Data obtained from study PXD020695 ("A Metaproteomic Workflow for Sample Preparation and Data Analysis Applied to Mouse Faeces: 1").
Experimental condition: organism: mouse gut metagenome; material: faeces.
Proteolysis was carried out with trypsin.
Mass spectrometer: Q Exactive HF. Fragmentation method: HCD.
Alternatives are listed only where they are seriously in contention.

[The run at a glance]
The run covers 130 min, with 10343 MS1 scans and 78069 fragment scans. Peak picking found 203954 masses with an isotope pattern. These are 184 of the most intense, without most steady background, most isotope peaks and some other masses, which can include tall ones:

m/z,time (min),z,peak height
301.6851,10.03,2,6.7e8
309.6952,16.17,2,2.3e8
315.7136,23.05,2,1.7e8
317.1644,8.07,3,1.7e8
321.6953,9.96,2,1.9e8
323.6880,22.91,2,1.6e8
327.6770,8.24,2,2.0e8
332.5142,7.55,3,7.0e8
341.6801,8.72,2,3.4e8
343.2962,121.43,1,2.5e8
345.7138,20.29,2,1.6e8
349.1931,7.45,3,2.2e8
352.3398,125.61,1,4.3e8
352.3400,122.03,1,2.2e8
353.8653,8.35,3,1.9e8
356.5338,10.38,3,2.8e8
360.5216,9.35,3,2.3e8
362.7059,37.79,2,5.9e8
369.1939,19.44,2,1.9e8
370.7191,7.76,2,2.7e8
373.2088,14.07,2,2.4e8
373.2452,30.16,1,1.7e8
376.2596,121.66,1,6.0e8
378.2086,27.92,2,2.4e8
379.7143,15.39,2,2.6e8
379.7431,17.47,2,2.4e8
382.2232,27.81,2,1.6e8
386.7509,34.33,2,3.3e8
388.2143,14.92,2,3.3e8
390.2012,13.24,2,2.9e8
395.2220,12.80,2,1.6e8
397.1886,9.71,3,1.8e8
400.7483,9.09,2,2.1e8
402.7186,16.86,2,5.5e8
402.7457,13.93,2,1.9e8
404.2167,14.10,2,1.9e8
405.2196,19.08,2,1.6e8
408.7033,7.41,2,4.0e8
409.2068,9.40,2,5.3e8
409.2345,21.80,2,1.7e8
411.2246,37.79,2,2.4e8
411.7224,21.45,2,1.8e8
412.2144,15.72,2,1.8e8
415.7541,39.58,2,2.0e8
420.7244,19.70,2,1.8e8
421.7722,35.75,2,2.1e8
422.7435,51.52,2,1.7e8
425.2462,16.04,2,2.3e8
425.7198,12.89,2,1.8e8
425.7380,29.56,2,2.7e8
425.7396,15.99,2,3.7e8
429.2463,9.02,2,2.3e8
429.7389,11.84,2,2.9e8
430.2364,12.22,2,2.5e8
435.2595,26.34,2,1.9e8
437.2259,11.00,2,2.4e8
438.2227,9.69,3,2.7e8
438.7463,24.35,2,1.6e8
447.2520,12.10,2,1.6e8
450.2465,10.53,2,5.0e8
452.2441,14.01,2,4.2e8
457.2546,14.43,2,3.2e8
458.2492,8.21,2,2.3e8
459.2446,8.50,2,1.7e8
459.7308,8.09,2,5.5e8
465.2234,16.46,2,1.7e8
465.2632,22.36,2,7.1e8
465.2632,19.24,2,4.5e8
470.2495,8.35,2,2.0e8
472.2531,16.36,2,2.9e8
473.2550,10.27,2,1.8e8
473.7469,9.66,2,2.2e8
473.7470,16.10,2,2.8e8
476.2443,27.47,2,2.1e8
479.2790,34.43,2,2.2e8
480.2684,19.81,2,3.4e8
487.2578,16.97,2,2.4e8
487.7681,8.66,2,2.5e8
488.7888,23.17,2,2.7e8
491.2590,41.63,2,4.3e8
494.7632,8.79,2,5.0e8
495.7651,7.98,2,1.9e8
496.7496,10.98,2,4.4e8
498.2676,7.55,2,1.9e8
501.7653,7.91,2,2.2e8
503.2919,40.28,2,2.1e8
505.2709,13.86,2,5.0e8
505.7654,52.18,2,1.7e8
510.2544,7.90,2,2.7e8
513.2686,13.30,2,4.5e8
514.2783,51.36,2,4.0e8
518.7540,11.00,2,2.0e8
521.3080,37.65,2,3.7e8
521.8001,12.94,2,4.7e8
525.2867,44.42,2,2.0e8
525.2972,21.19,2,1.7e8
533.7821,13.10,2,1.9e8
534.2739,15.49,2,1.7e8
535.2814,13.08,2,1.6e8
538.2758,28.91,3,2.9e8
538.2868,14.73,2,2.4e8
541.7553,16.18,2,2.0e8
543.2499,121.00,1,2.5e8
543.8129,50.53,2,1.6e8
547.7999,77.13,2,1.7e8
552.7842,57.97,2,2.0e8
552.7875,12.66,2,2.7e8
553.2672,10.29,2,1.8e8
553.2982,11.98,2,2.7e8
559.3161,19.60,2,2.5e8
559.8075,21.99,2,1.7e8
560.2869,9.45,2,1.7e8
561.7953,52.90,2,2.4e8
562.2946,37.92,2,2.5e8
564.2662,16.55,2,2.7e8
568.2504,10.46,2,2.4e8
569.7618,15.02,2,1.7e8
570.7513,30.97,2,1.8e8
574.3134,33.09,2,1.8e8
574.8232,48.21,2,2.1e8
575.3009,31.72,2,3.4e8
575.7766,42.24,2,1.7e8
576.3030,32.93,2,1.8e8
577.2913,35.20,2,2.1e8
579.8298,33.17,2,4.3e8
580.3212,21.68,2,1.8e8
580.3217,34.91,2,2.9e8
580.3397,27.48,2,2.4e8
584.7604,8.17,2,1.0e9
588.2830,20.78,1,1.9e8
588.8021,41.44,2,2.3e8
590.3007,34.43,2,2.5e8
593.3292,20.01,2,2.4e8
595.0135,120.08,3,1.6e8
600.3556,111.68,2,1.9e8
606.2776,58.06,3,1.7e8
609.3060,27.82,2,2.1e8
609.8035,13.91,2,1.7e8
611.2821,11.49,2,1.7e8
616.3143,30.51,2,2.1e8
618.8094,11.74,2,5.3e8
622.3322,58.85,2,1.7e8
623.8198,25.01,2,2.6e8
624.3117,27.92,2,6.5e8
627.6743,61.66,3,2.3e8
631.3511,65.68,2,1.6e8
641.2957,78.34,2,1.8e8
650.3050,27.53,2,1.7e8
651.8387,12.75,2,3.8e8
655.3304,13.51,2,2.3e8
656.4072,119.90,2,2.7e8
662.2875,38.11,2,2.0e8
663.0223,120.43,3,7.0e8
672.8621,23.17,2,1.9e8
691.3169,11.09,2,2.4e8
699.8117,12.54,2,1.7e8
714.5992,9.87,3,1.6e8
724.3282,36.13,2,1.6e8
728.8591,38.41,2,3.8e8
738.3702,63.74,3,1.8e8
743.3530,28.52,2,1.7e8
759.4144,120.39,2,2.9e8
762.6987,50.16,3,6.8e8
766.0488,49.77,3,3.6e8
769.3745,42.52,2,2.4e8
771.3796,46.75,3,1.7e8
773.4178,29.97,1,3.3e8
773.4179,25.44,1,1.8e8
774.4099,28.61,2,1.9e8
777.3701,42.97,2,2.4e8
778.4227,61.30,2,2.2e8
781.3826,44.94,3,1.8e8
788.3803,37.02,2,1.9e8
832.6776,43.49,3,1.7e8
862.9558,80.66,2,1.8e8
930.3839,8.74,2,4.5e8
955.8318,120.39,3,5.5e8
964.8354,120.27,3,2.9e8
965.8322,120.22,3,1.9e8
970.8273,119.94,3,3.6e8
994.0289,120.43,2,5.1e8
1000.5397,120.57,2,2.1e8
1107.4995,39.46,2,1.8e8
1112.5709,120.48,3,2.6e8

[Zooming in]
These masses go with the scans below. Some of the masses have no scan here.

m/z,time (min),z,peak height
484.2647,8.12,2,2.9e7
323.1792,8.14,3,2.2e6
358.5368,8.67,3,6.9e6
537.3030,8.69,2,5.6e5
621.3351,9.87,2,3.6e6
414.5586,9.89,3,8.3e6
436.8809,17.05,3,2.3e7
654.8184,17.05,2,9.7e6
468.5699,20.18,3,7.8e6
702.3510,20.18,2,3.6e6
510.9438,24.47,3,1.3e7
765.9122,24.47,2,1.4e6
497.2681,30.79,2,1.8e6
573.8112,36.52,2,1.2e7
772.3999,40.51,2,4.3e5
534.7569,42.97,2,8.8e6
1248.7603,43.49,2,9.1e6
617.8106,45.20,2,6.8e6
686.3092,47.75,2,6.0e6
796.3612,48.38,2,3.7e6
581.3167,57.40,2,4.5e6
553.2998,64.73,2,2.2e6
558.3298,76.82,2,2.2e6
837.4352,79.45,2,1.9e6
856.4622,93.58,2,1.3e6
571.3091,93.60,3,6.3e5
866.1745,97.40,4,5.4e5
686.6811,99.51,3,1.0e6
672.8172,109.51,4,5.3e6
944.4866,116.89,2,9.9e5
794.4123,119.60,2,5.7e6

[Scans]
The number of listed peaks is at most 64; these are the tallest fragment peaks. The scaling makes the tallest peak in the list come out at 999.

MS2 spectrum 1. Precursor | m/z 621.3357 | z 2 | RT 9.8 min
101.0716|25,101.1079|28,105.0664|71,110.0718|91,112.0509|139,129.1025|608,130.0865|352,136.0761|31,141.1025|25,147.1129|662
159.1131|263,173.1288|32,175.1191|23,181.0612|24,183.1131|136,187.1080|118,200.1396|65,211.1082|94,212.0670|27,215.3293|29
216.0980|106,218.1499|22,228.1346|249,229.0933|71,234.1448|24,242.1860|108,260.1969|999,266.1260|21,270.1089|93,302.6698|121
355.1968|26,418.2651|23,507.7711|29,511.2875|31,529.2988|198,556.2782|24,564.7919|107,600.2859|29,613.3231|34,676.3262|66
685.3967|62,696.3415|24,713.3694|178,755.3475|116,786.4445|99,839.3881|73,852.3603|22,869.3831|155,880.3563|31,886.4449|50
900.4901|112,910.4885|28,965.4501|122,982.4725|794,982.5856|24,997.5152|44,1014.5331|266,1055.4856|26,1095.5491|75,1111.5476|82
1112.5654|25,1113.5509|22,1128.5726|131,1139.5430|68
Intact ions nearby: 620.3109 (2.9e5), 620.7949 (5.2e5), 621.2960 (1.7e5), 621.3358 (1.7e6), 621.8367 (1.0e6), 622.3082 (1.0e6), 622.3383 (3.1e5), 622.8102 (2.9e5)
Annotated peaks: [(147.1129, "y1"), (260.1969, "y2"), (529.2988, "y5"), (685.3967, "y6"), (786.4445, "y7"), (900.4901, "y8"), (1014.5331, "y9"), (507.7711, "y9²⁺"), (1128.5726, "y10"), (564.7919, "y10²⁺"), (228.1346, "b2"), (713.3694, "b6"), (982.4725, "b9"), (1095.5491, "b10"), (129.1025, "y1-H2O"), (130.0865, "y1-NH3"), (242.1860, "y2-H2O"), (511.2875, "y5-H2O"), (997.5152, "y9-NH3"), (1111.5476, "y10-NH3"), (556.2782, "y10-NH3²⁺"), (211.1082, "b2-NH3"), (696.3415, "b6-NH3"), (965.4501, "b9-NH3"), (200.1396, "a2"), (216.0980, "int(NT)"), (229.0933, "int(NN)"), (270.1089, "int(PGD)"), (101.1079, "immonium K")]
Peptide call: INNNTRPGDLK, 99%

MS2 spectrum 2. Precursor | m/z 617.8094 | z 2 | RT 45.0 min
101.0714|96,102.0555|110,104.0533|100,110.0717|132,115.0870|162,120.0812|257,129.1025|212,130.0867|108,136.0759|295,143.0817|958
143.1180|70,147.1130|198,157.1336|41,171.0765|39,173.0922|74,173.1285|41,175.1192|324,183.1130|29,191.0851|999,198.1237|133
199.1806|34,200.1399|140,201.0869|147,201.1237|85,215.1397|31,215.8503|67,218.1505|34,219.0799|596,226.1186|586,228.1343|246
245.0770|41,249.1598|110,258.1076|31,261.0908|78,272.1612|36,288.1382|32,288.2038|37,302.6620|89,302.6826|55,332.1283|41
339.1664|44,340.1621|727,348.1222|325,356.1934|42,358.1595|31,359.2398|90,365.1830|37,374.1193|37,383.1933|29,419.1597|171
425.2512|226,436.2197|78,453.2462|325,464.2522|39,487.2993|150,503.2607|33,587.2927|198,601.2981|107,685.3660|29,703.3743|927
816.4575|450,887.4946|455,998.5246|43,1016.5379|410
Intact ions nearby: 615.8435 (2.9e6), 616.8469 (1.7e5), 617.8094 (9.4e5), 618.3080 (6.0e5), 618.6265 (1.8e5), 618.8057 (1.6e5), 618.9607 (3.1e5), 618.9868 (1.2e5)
Annotated peaks: [(175.1192, "y1"), (288.2038, "y2"), (359.2398, "y3"), (487.2993, "y4"), (703.3743, "y6"), (816.4575, "y7"), (887.4946, "y8"), (1016.5379, "y9"), (219.0799, "b2"), (348.1222, "b3"), (419.1597, "b4"), (685.3660, "y6-H2O"), (998.5246, "y9-H2O"), (191.0851, "a2"), (173.0922, "int(EA-CO)"), (201.0869, "int(EA)"), (261.0908, "int(ME)"), (332.1283, "int(MEA)"), (101.0714, "immonium Q"), (102.0555, "immonium E"), (104.0533, "immonium M")]
Peptide call: SMEAIN(deam)TQALR, 98%

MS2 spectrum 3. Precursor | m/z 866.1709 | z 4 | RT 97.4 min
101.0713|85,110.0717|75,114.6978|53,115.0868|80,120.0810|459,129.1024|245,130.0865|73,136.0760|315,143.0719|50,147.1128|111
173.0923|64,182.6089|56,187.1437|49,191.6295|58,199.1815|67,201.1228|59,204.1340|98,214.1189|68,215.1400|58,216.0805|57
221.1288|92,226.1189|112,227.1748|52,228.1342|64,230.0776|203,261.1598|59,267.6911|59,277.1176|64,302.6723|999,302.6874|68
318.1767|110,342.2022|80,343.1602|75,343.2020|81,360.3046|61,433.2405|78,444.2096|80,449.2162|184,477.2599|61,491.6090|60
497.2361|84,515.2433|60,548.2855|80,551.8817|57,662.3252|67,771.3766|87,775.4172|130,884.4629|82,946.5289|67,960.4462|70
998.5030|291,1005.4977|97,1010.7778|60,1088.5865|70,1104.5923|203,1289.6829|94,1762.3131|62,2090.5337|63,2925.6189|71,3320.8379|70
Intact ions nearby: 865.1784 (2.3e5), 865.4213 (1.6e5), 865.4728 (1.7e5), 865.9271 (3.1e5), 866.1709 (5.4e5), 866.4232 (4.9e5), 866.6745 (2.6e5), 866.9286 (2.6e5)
Annotated peaks: [(147.1128, "y1"), (204.1340, "y2"), (318.1767, "y3"), (449.2162, "y4"), (548.2855, "y5"), (662.3252, "y6"), (775.4172, "y7"), (1005.4977, "y9"), (771.3766, "b8"), (884.4629, "b9"), (998.5030, "b11"), (129.1024, "y1-H2O"), (130.0865, "y1-NH3"), (214.1189, "int(AAA)"), (228.1342, "int(LGG)"), (433.2405, "int(YVLG)"), (101.0713, "immonium Q"), (110.0717, "immonium H"), (120.0810, "immonium F"), (136.0760, "immonium Y")]
Peptide call: GTAAAHYVLGGPQGNDNNAFSLGTAATEINVMNGK as its M+1 isotope, 45% / GTAAAHYVLGGPQGNDNN(deam)AFSLGTAATEINVMNGK, 15% / GTAAAHYVLGGPQGNDN(deam)NAFSLGTAATEINVMNGK, 10% / GTAAAHYVLGGPQGN(deam)DNNAFSLGTAATEINVMNGK, 10%
The 1 Da shift has two readings: isotope or deamidation.

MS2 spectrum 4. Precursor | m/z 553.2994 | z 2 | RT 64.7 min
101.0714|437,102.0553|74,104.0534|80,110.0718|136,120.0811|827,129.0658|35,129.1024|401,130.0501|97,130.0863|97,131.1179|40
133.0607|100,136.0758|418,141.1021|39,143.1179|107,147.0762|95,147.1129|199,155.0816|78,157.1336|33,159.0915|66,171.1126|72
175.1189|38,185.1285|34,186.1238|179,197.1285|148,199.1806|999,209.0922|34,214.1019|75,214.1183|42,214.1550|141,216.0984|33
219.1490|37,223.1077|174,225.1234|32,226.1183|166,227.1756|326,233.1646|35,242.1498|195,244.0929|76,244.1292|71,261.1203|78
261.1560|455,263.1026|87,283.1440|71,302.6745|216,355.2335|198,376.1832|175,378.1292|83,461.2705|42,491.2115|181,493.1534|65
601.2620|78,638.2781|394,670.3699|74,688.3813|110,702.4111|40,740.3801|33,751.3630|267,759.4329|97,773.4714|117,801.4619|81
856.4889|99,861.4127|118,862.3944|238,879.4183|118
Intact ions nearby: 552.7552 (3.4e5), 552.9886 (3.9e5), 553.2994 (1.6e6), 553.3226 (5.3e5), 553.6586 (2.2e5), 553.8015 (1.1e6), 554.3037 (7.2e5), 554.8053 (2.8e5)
Annotated peaks: [(147.1129, "y1"), (261.1560, "y2"), (376.1832, "y3"), (491.2115, "y4"), (638.2781, "y5"), (751.3630, "y6"), (879.4183, "y7"), (227.1756, "b2"), (355.2335, "b3"), (129.1024, "y1-H2O"), (130.0863, "y1-NH3"), (244.1292, "y2-NH3"), (861.4127, "y7-H2O"), (862.3944, "y7-NH3"), (199.1806, "a2"), (214.1550, "int(LQ-CO)"), (242.1498, "int(LQ)"), (263.1026, "int(FD)"), (378.1292, "int(FDD)"), (101.0714, "immonium Q"), (120.0811, "immonium F")]
Peptide call: LLQIFDDNK, 99%

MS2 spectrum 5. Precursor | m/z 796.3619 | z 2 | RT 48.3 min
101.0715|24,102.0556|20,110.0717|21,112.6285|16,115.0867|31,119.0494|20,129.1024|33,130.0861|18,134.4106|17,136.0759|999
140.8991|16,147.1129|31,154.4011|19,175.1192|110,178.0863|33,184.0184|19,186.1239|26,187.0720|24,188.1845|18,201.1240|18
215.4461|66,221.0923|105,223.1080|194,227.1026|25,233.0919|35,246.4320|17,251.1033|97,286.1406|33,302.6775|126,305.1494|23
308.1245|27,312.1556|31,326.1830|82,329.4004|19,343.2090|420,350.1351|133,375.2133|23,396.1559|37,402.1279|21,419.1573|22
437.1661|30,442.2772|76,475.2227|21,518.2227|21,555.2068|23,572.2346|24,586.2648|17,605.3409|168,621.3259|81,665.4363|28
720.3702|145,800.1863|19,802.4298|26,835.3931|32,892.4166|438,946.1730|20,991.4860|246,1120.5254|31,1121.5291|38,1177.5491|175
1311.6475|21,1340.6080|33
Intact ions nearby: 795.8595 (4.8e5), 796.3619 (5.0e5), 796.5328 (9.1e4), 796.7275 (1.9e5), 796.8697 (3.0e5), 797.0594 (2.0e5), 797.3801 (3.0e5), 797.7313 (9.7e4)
Annotated peaks: [(175.1192, "y1"), (343.2090, "y3"), (442.2772, "y4"), (605.3409, "y5"), (720.3702, "y6"), (835.3931, "y7"), (892.4166, "y8"), (991.4860, "y9"), (1120.5254, "y10"), (1177.5491, "y11"), (1340.6080, "y12"), (251.1033, "b2"), (326.1830, "y3-NH3"), (233.0919, "b2-H2O"), (396.1559, "b3-H2O"), (223.1080, "a2"), (187.0720, "int(GE)"), (221.0923, "int(YG)"), (286.1406, "int(GEV)"), (308.1245, "int(SYG)"), (350.1351, "int(YGE)"), (437.1661, "int(SYGE)"), (475.2227, "int(DYVP)"), (102.0556, "immonium E"), (136.0759, "immonium Y"), (1121.5291, "y10+i")]
Peptide call: YSYGEVGDDYVPAR as its M+1 isotope, 99%

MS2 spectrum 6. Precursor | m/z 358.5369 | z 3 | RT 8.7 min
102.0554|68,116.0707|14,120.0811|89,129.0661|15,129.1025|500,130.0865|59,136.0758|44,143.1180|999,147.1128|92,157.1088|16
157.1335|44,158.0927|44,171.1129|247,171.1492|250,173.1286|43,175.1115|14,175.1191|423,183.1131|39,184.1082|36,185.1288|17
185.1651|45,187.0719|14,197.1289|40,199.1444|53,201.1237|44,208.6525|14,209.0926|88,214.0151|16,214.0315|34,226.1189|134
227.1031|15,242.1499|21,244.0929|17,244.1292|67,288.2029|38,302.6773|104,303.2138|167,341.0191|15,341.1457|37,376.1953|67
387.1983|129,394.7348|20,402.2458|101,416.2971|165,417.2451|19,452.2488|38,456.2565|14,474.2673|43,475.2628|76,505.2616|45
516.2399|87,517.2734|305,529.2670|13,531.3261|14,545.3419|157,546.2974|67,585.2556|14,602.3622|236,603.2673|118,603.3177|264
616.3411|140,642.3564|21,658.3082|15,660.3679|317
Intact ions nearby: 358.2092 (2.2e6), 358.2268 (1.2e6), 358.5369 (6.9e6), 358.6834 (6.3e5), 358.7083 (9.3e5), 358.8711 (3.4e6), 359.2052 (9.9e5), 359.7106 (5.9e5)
Annotated peaks: [(175.1191, "y1"), (303.2138, "y2"), (416.2971, "y3"), (208.6525, "y3²⁺"), (545.3419, "y4"), (660.3679, "y5"), (394.7348, "y6²⁺"), (452.2488, "y7²⁺"), (171.1129, "b2"), (529.2670, "b5"), (658.3082, "b6"), (157.1088, "y1-H2O"), (158.0927, "y1-NH3"), (642.3564, "y5-H2O"), (143.1180, "a2"), (244.1292, "int(DK)")]
Peptide call: GIDKDQ(deam)IKR, 99%

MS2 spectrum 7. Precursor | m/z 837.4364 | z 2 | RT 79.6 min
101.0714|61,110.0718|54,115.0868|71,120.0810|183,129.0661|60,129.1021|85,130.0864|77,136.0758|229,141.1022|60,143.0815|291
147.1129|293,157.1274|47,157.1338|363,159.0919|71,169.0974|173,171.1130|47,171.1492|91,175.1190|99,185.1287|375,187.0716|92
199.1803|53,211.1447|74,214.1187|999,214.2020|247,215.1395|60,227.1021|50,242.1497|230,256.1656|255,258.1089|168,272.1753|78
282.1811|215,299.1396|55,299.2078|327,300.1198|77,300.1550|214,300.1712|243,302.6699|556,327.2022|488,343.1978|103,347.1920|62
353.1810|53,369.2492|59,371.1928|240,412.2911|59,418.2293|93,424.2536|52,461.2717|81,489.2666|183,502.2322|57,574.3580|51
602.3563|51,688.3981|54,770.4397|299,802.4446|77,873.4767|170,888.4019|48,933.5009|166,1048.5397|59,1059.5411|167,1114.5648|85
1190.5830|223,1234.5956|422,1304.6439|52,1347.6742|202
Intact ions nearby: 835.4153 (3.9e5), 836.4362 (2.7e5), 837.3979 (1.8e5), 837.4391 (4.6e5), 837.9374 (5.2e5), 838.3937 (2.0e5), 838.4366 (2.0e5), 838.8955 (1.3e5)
Annotated peaks: [(147.1129, "y1"), (461.2717, "y5"), (574.3580, "y6"), (688.3981, "y7"), (802.4446, "y8"), (873.4767, "y9"), (1059.5411, "y11"), (1190.5830, "y12"), (185.1287, "b2"), (242.1497, "b3"), (371.1928, "b4"), (129.1021, "y1-H2O"), (130.0864, "y1-NH3"), (299.2078, "y3-H2O"), (353.1810, "b4-H2O"), (157.1338, "a2"), (343.1978, "a4"), (258.1089, "int(AGE)"), (300.1550, "int(GEL)")]
Peptide call: LAGELMDAANNLGSAVK, 75%

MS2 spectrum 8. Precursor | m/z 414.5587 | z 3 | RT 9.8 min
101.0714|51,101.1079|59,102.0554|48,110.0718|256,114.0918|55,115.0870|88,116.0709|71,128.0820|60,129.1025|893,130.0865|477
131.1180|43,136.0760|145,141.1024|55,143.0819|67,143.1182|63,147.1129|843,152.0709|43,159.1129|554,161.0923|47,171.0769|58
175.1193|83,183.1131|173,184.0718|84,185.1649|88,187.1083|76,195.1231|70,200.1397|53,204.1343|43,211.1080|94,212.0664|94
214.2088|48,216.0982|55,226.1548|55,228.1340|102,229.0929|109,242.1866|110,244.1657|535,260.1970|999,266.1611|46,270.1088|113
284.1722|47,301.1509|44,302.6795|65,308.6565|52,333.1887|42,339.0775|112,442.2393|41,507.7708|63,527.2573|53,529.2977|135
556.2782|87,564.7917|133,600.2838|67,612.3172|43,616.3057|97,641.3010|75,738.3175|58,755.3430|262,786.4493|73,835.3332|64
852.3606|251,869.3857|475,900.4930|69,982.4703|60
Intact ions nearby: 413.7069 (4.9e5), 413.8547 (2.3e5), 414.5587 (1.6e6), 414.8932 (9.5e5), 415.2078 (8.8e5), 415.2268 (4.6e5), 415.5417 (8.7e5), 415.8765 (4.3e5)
Same neutral mass as scan 1, at another charge and at about the same time. Recurring here: scan 1's b9, y1, y2, y5, y7, y8, y9²⁺ and y10²⁺.
Annotated peaks: [(147.1129, "y1"), (260.1970, "y2"), (529.2977, "y5"), (786.4493, "y7"), (900.4930, "y8"), (507.7708, "y9²⁺"), (564.7917, "y10²⁺"), (228.1340, "b2"), (982.4703, "b9"), (129.1025, "y1-H2O"), (130.0865, "y1-NH3"), (242.1866, "y2-H2O"), (442.2393, "y8-NH3²⁺"), (556.2782, "y10-NH3²⁺"), (211.1080, "b2-NH3"), (200.1397, "a2"), (270.1088, "int(PGD)"), (101.1079, "immonium K")]
Peptide call: INNNTRPGDLK, 99%

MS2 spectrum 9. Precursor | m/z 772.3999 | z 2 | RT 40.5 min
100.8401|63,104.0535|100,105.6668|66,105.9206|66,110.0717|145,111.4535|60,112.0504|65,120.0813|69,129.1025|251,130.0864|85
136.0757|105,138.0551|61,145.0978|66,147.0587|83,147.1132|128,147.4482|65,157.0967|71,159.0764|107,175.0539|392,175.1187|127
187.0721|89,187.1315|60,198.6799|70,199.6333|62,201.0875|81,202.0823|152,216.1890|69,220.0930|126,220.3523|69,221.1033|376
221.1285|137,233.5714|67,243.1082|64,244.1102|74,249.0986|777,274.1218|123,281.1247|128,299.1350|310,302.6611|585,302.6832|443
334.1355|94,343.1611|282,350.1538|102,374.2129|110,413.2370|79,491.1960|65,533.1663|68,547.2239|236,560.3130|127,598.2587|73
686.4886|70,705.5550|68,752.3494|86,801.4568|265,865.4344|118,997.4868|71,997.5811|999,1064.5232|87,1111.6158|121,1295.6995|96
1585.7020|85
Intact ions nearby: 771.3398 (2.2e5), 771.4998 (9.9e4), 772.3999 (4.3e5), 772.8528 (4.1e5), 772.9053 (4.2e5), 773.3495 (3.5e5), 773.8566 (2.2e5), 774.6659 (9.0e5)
Annotated peaks: [(175.1187, "y1"), (374.2129, "y3"), (560.3130, "y5"), (801.4568, "y7"), (997.5811, "y9"), (1111.6158, "y10"), (1295.6995, "y12"), (249.0986, "b2"), (547.2239, "b5"), (221.1033, "a2"), (281.1247, "int(PSN-H2O)"), (299.1350, "int(PSN)"), (110.0717, "immonium H")]
Peptide call: (pyro)-QHPSNPVQLSVAQR, 75%

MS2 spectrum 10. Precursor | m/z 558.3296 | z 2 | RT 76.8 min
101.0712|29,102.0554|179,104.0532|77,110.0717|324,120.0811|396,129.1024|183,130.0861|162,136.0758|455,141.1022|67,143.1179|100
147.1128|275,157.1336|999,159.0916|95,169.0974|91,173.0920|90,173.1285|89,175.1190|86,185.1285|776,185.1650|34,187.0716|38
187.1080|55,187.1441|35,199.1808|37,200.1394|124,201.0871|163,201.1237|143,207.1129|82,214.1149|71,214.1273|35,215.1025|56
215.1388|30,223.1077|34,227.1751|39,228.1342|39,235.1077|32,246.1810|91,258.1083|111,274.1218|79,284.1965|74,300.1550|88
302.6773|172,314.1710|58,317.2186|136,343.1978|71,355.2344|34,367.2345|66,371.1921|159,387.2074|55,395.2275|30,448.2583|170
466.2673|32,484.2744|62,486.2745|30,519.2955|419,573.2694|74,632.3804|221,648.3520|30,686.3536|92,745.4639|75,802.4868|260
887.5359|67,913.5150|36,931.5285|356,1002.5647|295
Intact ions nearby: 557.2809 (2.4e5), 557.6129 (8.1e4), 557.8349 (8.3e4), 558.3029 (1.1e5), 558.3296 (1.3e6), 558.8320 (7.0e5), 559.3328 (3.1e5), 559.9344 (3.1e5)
Annotated peaks: [(147.1128, "y1"), (246.1810, "y2"), (317.2186, "y3"), (745.4639, "y7"), (802.4868, "y8"), (931.5285, "y9"), (466.2673, "y9²⁺"), (1002.5647, "y10"), (185.1285, "b2"), (314.1710, "b3"), (371.1921, "b4"), (686.3536, "b7"), (129.1024, "y1-H2O"), (130.0861, "y1-NH3"), (913.5150, "y9-H2O"), (157.1336, "a2"), (343.1978, "a4"), (173.0920, "int(AE-CO)"), (187.0716, "int(EG)"), (201.0871, "int(AE)"), (258.1083, "int(AEG)"), (284.1965, "int(LAV)"), (355.2344, "int(ALAV)"), (102.0554, "immonium E"), (104.0532, "immonium M")]
Peptide call: IAEGMIALAVK, 85% / IAEGIMALAVK, 15%
These differ by one swap of neighbours.

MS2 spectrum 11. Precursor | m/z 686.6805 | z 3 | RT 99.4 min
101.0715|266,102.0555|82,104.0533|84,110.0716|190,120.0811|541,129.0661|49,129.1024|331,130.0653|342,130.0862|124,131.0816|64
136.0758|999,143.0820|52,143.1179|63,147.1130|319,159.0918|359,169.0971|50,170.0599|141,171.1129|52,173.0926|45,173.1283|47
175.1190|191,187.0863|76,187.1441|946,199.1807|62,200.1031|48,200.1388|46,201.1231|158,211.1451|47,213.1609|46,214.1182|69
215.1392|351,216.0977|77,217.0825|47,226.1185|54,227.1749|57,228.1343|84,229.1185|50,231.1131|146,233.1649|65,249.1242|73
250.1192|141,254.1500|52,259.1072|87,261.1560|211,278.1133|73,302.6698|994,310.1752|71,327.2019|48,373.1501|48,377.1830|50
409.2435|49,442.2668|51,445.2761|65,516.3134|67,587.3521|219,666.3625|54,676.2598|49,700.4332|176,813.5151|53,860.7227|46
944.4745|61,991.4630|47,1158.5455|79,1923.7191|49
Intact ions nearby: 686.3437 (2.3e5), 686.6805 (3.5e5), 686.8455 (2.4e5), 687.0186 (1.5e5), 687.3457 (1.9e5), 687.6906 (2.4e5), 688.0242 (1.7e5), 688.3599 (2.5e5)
Annotated peaks: [(147.1130, "y1"), (261.1560, "y2"), (131.0816, "y2²⁺"), (445.2761, "y4"), (516.3134, "y5"), (587.3521, "y6"), (700.4332, "y7"), (813.5151, "y8"), (129.1024, "y1-H2O"), (130.0862, "y1-NH3"), (259.1072, "b2-H2O"), (373.1501, "b4-H2O"), (676.2598, "b7-H2O"), (102.0555, "a1"), (249.1242, "a2"), (214.1182, "int(AAA)"), (327.2019, "int(LAAA)"), (442.2668, "int(SQIL)"), (101.0715, "immonium Q"), (120.0811, "immonium F"), (136.0758, "immonium Y")]
Peptide call: EFGGSDTYATSQILAAAINK as its M+1 isotope, 90%

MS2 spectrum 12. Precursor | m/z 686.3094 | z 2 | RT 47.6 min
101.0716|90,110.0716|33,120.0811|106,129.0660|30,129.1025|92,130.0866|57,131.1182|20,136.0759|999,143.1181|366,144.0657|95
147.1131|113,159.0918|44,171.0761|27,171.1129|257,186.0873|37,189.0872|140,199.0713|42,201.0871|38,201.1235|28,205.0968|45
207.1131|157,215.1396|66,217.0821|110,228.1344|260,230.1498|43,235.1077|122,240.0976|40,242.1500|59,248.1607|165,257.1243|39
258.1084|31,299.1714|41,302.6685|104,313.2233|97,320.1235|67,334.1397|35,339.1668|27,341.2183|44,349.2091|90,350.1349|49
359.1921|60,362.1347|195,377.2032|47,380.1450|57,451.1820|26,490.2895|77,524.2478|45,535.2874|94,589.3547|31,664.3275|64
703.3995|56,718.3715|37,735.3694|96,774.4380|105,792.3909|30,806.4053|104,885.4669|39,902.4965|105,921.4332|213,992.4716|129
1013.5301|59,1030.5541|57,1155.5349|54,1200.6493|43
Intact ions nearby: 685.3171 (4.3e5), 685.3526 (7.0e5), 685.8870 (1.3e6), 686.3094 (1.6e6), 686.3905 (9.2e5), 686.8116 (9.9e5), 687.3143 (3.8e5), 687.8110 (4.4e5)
Annotated peaks: [(147.1131, "y1"), (248.1607, "y2"), (349.2091, "y3"), (535.2874, "y4"), (664.3275, "y5"), (735.3694, "y6"), (806.4053, "y7"), (921.4332, "y8"), (992.4716, "y9"), (1155.5349, "y10"), (217.0821, "b2"), (380.1450, "b3"), (451.1820, "b4"), (129.1025, "y1-H2O"), (130.0866, "y1-NH3"), (230.1498, "y2-H2O"), (199.0713, "b2-H2O"), (362.1347, "b3-H2O"), (189.0872, "a2"), (201.0871, "int(AE)"), (207.1131, "int(YA-CO)"), (235.1077, "int(YA)"), (258.1084, "int(ADA)"), (350.1349, "int(YAD)"), (136.0759, "immonium Y"), (159.0918, "immonium W")]
Peptide call: DTYADAAEWTTK, 99%

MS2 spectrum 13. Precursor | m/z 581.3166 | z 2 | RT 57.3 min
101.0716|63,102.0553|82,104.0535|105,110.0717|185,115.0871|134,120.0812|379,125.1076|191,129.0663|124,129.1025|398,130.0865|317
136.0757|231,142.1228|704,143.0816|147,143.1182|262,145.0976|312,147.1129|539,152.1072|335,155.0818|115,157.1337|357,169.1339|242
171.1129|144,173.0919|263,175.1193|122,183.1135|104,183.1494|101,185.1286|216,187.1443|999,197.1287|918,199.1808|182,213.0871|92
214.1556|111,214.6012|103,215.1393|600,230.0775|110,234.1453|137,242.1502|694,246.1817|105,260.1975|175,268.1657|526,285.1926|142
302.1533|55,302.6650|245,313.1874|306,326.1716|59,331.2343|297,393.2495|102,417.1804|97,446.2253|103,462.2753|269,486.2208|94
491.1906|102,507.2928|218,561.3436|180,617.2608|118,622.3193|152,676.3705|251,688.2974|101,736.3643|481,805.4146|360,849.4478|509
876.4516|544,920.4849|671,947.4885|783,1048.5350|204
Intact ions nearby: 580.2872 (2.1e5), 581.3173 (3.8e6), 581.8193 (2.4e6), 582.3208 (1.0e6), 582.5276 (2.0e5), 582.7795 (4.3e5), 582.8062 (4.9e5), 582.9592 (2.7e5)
Annotated peaks: [(147.1129, "y1"), (246.1817, "y2"), (393.2495, "y3"), (507.2928, "y4"), (622.3193, "y5"), (736.3643, "y6"), (849.4478, "y7"), (920.4849, "y8"), (129.0663, "b2"), (242.1502, "b3"), (313.1874, "b4"), (129.1025, "y1-H2O"), (130.0865, "y1-NH3"), (101.0716, "a2"), (214.1556, "a3"), (285.1926, "a4"), (491.1906, "int(NDNF)"), (120.0812, "immonium F")]
Peptide call: AGIALNDNFVK, 99%

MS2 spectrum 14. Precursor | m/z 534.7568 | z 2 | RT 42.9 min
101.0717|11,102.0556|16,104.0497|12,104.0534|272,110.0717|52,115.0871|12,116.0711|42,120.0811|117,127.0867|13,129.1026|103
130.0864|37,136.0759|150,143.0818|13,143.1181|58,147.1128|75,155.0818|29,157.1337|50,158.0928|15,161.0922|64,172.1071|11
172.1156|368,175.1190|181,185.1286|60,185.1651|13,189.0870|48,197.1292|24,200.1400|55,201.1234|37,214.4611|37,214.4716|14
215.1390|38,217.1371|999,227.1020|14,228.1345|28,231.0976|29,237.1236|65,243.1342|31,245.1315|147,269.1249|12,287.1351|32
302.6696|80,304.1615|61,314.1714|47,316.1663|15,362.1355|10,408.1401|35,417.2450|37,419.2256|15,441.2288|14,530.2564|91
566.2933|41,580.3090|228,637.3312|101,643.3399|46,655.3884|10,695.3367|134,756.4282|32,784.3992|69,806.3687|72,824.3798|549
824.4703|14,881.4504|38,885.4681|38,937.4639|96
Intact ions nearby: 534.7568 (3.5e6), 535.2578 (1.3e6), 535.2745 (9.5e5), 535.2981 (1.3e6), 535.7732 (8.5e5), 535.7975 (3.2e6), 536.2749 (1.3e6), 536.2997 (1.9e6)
Annotated peaks: [(175.1190, "y1"), (304.1615, "y2"), (417.2450, "y3"), (580.3090, "y4"), (695.3367, "y5"), (824.3798, "y6"), (937.4639, "y7"), (245.1315, "b2"), (158.0928, "y1-NH3"), (287.1351, "y2-NH3"), (806.3687, "y6-H2O"), (217.1371, "a2"), (215.1390, "int(IE-CO)"), (243.1342, "int(IE)"), (408.1401, "int(EDY)"), (102.0556, "immonium E"), (104.0534, "immonium M"), (136.0759, "immonium Y")]
Peptide call: MIEDYIER, 99%

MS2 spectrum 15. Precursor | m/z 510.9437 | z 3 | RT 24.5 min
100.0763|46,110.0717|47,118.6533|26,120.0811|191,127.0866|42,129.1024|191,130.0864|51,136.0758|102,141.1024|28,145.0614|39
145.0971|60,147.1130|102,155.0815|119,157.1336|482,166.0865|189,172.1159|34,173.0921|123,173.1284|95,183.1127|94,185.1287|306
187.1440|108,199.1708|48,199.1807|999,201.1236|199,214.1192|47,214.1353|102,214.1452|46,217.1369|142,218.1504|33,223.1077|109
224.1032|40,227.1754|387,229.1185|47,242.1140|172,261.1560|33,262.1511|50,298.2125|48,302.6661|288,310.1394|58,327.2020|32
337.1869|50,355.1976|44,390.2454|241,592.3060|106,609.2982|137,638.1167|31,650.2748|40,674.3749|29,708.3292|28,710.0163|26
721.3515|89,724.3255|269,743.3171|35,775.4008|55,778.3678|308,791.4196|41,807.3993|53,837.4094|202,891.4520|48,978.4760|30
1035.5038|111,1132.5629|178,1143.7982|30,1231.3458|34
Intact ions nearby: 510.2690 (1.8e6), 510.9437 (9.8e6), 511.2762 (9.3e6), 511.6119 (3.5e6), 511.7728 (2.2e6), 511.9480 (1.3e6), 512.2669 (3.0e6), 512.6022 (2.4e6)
Annotated peaks: [(147.1130, "y1"), (390.2454, "y3"), (592.3060, "y5"), (721.3515, "y6"), (778.3678, "y7"), (891.4520, "y8"), (978.4760, "y9"), (1035.5038, "y10"), (1132.5629, "y11"), (227.1754, "b2"), (298.2125, "b3"), (129.1024, "y1-H2O"), (130.0864, "y1-NH3"), (199.1807, "a2"), (224.1032, "int(PGS-H2O)"), (242.1140, "int(PGS)"), (355.1976, "int(PGSL)")]
Peptide call: IIATPGSLGESDSRK, 99%

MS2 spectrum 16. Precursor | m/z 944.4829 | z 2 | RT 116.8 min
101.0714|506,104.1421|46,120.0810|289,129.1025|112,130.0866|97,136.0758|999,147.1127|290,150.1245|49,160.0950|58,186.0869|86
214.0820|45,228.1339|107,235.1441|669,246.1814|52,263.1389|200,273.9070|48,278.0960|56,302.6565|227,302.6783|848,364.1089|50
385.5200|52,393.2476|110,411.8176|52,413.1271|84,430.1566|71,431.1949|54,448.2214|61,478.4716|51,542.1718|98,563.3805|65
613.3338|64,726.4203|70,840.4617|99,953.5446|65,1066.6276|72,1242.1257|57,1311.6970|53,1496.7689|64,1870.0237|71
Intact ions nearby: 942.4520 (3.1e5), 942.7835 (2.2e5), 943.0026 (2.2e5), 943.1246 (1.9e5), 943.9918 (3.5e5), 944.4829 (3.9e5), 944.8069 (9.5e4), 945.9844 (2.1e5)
Annotated peaks: [(147.1127, "y1"), (246.1814, "y2"), (393.2476, "y3"), (613.3338, "y5"), (726.4203, "y6"), (840.4617, "y7"), (953.5446, "y8"), (1066.6276, "y9"), (1496.7689, "y13"), (263.1389, "b2"), (448.2214, "b4"), (129.1025, "y1-H2O"), (130.0866, "y1-NH3"), (431.1949, "b4-NH3"), (235.1441, "a2"), (186.0869, "int(QG)"), (228.1339, "int(VQ)"), (430.1566, "int(QGED)"), (101.0714, "immonium Q"), (120.0810, "immonium F"), (136.0758, "immonium Y")]
Peptide call: YVQGEDELLNLGYFVK as its M+1 isotope, 50% / YVQGEDEILNLGYFVK as its M+1 isotope, 50%
Mass alone cannot separate the I and L versions.

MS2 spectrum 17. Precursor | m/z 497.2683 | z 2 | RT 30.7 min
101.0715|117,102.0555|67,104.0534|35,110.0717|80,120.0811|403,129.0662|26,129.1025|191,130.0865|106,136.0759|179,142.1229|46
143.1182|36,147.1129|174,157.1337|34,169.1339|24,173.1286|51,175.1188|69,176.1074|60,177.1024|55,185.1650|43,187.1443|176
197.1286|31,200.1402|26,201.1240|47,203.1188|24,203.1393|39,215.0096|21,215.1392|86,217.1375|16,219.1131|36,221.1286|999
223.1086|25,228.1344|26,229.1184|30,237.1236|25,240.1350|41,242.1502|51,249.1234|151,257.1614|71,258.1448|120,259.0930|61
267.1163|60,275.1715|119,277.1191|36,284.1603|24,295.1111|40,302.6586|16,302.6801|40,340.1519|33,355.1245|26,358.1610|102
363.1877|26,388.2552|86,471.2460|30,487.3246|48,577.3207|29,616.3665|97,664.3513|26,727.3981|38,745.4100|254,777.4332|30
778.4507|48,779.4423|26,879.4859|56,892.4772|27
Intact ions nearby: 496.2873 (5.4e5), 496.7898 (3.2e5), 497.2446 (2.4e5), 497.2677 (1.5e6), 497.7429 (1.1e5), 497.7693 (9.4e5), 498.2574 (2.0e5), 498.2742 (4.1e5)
Annotated peaks: [(147.1129, "y1"), (275.1715, "y2"), (388.2552, "y3"), (487.3246, "y4"), (616.3665, "y5"), (745.4100, "y6"), (892.4772, "y7"), (249.1234, "b2"), (129.1025, "y1-H2O"), (130.0865, "y1-NH3"), (257.1614, "y2-H2O"), (258.1448, "y2-NH3"), (727.3981, "y6-H2O"), (221.1286, "a2"), (201.1240, "int(EV-CO)"), (229.1184, "int(EV)"), (242.1502, "int(IQ)"), (259.0930, "int(EE)"), (277.1191, "int(FE)"), (340.1519, "int(EEV-H2O)"), (358.1610, "int(EEV)"), (471.2460, "int(EEVI)"), (101.0715, "immonium Q"), (102.0555, "immonium E"), (120.0811, "immonium F")]
Peptide call: TFEEVIQK, 99%

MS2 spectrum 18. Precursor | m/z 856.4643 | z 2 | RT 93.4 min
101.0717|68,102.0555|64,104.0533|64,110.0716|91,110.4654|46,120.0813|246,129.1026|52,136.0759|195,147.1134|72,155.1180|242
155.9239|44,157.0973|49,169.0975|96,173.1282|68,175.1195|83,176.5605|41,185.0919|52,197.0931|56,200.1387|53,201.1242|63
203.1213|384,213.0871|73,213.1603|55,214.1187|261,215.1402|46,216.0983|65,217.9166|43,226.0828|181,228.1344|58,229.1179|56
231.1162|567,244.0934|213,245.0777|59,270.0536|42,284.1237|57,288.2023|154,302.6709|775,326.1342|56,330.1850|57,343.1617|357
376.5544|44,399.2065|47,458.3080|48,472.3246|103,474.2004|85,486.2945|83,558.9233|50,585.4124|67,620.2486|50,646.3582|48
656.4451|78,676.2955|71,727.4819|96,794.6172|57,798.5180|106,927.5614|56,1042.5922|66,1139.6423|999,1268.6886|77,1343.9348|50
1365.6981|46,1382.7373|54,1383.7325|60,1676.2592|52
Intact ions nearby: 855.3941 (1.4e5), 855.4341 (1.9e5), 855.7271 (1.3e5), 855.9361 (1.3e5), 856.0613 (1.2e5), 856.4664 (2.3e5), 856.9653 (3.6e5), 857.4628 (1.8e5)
Annotated peaks: [(175.1195, "y1"), (288.2023, "y2"), (472.3246, "y4"), (585.4124, "y5"), (656.4451, "y6"), (727.4819, "y7"), (798.5180, "y8"), (927.5614, "y9"), (1042.5922, "y10"), (1139.6423, "y11"), (1268.6886, "y12"), (1382.7373, "y13"), (231.1162, "b2"), (330.1850, "b3"), (1365.6981, "y13-NH3"), (203.1213, "a2"), (214.1187, "int(AAA)"), (343.1617, "int(VNE)"), (474.2004, "int(MVNE)"), (102.0555, "immonium E"), (104.0533, "immonium M"), (1383.7325, "y13+i")]
Peptide call: VMVNEPDEAAAIAILR, 90%

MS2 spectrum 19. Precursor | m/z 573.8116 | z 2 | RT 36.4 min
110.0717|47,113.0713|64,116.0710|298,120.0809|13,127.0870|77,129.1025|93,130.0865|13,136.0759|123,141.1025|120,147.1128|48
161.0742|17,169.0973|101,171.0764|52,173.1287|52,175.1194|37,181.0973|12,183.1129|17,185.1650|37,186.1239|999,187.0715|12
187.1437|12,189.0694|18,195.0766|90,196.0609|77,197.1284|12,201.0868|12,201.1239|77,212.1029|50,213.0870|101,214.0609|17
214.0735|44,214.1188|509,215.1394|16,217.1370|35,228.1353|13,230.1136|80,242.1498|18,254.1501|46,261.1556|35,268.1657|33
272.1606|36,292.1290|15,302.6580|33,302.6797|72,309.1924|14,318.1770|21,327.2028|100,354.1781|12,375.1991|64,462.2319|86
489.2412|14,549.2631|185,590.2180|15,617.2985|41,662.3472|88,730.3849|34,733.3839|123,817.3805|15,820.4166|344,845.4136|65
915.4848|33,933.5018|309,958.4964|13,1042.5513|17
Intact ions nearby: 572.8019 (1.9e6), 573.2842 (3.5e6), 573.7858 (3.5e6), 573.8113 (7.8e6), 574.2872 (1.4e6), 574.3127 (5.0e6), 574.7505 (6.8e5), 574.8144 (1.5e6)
Annotated peaks: [(147.1128, "y1"), (261.1556, "y2"), (318.1770, "y3"), (375.1991, "y4"), (462.2319, "y5"), (549.2631, "y6"), (662.3472, "y7"), (733.3839, "y8"), (820.4166, "y9"), (933.5018, "y10"), (214.1188, "b2"), (327.2028, "b3"), (129.1025, "y1-H2O"), (130.0865, "y1-NH3"), (915.4848, "y10-H2O"), (309.1924, "b3-H2O"), (186.1239, "a2"), (173.1287, "int(IS-CO)"), (183.1129, "int(IS-H2O)"), (201.1239, "int(IS)"), (254.1501, "int(ISA-H2O)"), (272.1606, "int(ISA)")]
Peptide call: NVISALSSGGNK, 99%

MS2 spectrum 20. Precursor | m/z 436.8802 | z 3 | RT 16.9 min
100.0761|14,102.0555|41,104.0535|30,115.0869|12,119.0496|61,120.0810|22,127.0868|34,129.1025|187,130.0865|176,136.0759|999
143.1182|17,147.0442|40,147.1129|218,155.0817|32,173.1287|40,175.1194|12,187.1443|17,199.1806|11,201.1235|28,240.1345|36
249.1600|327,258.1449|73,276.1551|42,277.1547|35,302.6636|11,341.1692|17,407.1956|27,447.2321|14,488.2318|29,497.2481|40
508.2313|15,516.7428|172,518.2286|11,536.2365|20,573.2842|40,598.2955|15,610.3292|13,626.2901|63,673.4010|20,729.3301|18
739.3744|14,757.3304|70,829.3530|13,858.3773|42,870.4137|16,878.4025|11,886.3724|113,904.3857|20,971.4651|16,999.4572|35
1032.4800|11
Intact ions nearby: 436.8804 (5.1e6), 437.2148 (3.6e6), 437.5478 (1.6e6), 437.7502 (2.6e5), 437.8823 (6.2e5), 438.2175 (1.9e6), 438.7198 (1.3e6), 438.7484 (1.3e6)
Annotated peaks: [(147.1129, "y1"), (276.1551, "y2"), (407.1956, "y3"), (536.2365, "y4"), (878.4025, "y7"), (488.2318, "y8²⁺"), (1032.4800, "y9"), (516.7428, "y9²⁺"), (573.2842, "y10²⁺"), (277.1547, "b2"), (129.1025, "y1-H2O"), (130.0865, "y1-NH3"), (258.1449, "y2-H2O"), (518.2286, "y4-H2O"), (508.2313, "b9-H2O²⁺"), (249.1600, "a2"), (127.0868, "int(GP-CO)"), (155.0817, "int(GP)"), (102.0555, "immonium E"), (104.0535, "immonium M"), (136.0759, "immonium Y")]
Peptide call: YLGPARDEMEK, 99%

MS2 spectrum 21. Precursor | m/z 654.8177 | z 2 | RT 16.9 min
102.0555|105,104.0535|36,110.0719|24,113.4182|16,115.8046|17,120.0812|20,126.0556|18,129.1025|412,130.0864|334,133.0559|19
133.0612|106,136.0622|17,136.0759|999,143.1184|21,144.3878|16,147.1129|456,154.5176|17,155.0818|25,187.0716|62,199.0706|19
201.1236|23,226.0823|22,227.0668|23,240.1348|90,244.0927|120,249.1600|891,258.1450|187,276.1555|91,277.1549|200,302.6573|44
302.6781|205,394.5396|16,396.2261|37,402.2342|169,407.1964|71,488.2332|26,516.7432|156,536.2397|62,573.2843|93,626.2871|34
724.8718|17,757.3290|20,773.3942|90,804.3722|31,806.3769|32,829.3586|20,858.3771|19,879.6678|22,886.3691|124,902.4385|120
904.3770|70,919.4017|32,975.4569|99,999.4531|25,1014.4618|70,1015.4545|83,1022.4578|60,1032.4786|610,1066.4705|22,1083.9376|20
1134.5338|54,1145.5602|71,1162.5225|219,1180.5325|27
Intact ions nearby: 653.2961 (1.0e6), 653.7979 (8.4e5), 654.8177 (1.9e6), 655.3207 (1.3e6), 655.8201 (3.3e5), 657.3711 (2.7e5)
The same neutral mass as scan 20, at another charge and at about the same time. Shared peaks include that scan's y1, y2, y3, y4, y8²⁺, y9, y9²⁺ and y10²⁺.
Annotated peaks: [(147.1129, "y1"), (276.1555, "y2"), (407.1964, "y3"), (536.2397, "y4"), (975.4569, "y8"), (488.2332, "y8²⁺"), (1032.4786, "y9"), (516.7432, "y9²⁺"), (1145.5602, "y10"), (573.2843, "y10²⁺"), (277.1549, "b2"), (773.3942, "b7"), (902.4385, "b8"), (1162.5225, "b10"), (129.1025, "y1-H2O"), (130.0864, "y1-NH3"), (258.1450, "y2-H2O"), (1014.4618, "y9-H2O"), (249.1600, "a2"), (155.0818, "int(GP)"), (102.0555, "immonium E"), (104.0535, "immonium M"), (136.0759, "immonium Y")]
Peptide call: YLGPARDEMEK, 99%

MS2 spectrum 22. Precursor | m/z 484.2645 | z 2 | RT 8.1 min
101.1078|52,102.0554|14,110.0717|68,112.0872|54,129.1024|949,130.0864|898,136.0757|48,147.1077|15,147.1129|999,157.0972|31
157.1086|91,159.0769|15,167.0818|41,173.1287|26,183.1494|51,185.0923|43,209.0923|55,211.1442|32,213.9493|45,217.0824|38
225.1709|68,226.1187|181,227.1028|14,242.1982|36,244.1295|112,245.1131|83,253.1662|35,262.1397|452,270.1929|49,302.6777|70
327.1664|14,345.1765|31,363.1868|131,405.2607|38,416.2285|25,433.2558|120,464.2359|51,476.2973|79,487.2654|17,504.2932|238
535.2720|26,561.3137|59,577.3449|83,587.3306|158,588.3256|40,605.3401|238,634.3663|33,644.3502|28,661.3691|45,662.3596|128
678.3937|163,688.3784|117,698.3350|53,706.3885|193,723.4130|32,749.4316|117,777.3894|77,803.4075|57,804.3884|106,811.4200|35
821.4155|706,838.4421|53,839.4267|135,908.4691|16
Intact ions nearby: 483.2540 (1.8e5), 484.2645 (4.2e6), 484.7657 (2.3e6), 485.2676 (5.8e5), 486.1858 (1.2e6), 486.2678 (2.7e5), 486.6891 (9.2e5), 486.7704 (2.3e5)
Annotated peaks: [(147.1129, "y1"), (262.1397, "y2"), (363.1868, "y3"), (464.2359, "y4"), (535.2720, "y5"), (698.3350, "y6"), (811.4200, "y7"), (270.1929, "b2"), (433.2558, "b3"), (504.2932, "b4"), (605.3401, "b5"), (706.3885, "b6"), (821.4155, "b7"), (129.1024, "y1-H2O"), (130.0864, "y1-NH3"), (244.1295, "y2-H2O"), (245.1131, "y2-NH3"), (345.1765, "y3-H2O"), (253.1662, "b2-NH3"), (416.2285, "b3-NH3"), (487.2654, "b4-NH3"), (587.3306, "b5-H2O"), (688.3784, "b6-H2O"), (803.4075, "b7-H2O"), (804.3884, "b7-NH3"), (242.1982, "a2"), (405.2607, "a3"), (476.2973, "a4"), (577.3449, "a5"), (678.3937, "a6"), (217.0824, "int(TD)"), (101.1078, "immonium K"), (112.0872, "immonium R-NH3"), (136.0757, "immonium Y")]
Peptide call: RIYATTDK, 99%

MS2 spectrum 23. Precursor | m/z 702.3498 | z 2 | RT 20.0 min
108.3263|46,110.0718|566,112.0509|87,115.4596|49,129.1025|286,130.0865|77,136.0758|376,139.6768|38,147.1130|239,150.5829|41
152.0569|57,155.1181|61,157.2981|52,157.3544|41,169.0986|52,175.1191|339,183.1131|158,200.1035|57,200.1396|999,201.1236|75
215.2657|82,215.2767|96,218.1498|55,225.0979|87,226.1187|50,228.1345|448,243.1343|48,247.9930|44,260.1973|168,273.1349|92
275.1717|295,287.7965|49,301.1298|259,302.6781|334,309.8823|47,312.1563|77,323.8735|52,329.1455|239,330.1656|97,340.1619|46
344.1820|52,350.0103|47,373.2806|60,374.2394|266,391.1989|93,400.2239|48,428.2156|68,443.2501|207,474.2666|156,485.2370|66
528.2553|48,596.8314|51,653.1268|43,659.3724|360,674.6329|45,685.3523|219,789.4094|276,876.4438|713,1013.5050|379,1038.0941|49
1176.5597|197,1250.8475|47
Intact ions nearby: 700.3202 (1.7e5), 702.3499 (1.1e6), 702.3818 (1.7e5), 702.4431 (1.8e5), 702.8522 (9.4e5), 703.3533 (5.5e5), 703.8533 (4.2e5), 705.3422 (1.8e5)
Annotated peaks: [(175.1191, "y1"), (474.2666, "y4"), (789.4094, "y7"), (876.4438, "y8"), (1013.5050, "y9"), (1176.5597, "y10"), (228.1345, "b2"), (391.1989, "b3"), (528.2553, "b4"), (685.3523, "y6-NH3"), (200.1396, "a2"), (225.0979, "int(HS)"), (273.1349, "int(YH-CO)"), (301.1298, "int(YH)"), (110.0718, "immonium H"), (136.0758, "immonium Y")]
Peptide call: NIYHSSVEVAER, 85%

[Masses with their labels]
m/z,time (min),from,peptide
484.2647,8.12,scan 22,RIYATTDK
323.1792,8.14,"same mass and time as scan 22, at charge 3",RIYATTDK
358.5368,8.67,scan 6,GIDKDQ(deam)IKR
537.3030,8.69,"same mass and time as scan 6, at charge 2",GIDKDQ(deam)IKR
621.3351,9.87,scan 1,INNNTRPGDLK
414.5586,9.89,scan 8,INNNTRPGDLK
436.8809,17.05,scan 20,YLGPARDEMEK
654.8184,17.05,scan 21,YLGPARDEMEK
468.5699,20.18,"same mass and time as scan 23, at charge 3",NIYHSSVEVAER
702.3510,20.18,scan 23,NIYHSSVEVAER
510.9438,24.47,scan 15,IIATPGSLGESDSRK
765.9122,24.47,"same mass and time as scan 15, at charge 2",IIATPGSLGESDSRK
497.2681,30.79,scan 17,TFEEVIQK
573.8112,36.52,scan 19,NVISALSSGGNK
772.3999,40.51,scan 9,(pyro)-QHPSNPVQLSVAQR (uncertain)
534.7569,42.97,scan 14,MIEDYIER
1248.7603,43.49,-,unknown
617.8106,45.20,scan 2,SMEAIN(deam)TQALR
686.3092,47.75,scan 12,DTYADAAEWTTK
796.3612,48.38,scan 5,YSYGEVGDDYVPAR as its M+1 isotope
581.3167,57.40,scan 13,AGIALNDNFVK
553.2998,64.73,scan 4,LLQIFDDNK
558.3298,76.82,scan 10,IAEGMIALAVK
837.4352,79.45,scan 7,LAGELMDAANNLGSAVK (uncertain)
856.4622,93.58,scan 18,VMVNEPDEAAAIAILR
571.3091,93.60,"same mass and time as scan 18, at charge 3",VMVNEPDEAAAIAILR
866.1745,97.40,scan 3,GTAAAHYVLGGPQGNDNNAFSLGTAATEINVMNGK as its M+1 isotope (uncertain)
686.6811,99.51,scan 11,EFGGSDTYATSQILAAAINK as its M+1 isotope
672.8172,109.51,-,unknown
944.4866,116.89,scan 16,YVQGEDELLNLGYFVK as its M+1 isotope (I or L uncertain)
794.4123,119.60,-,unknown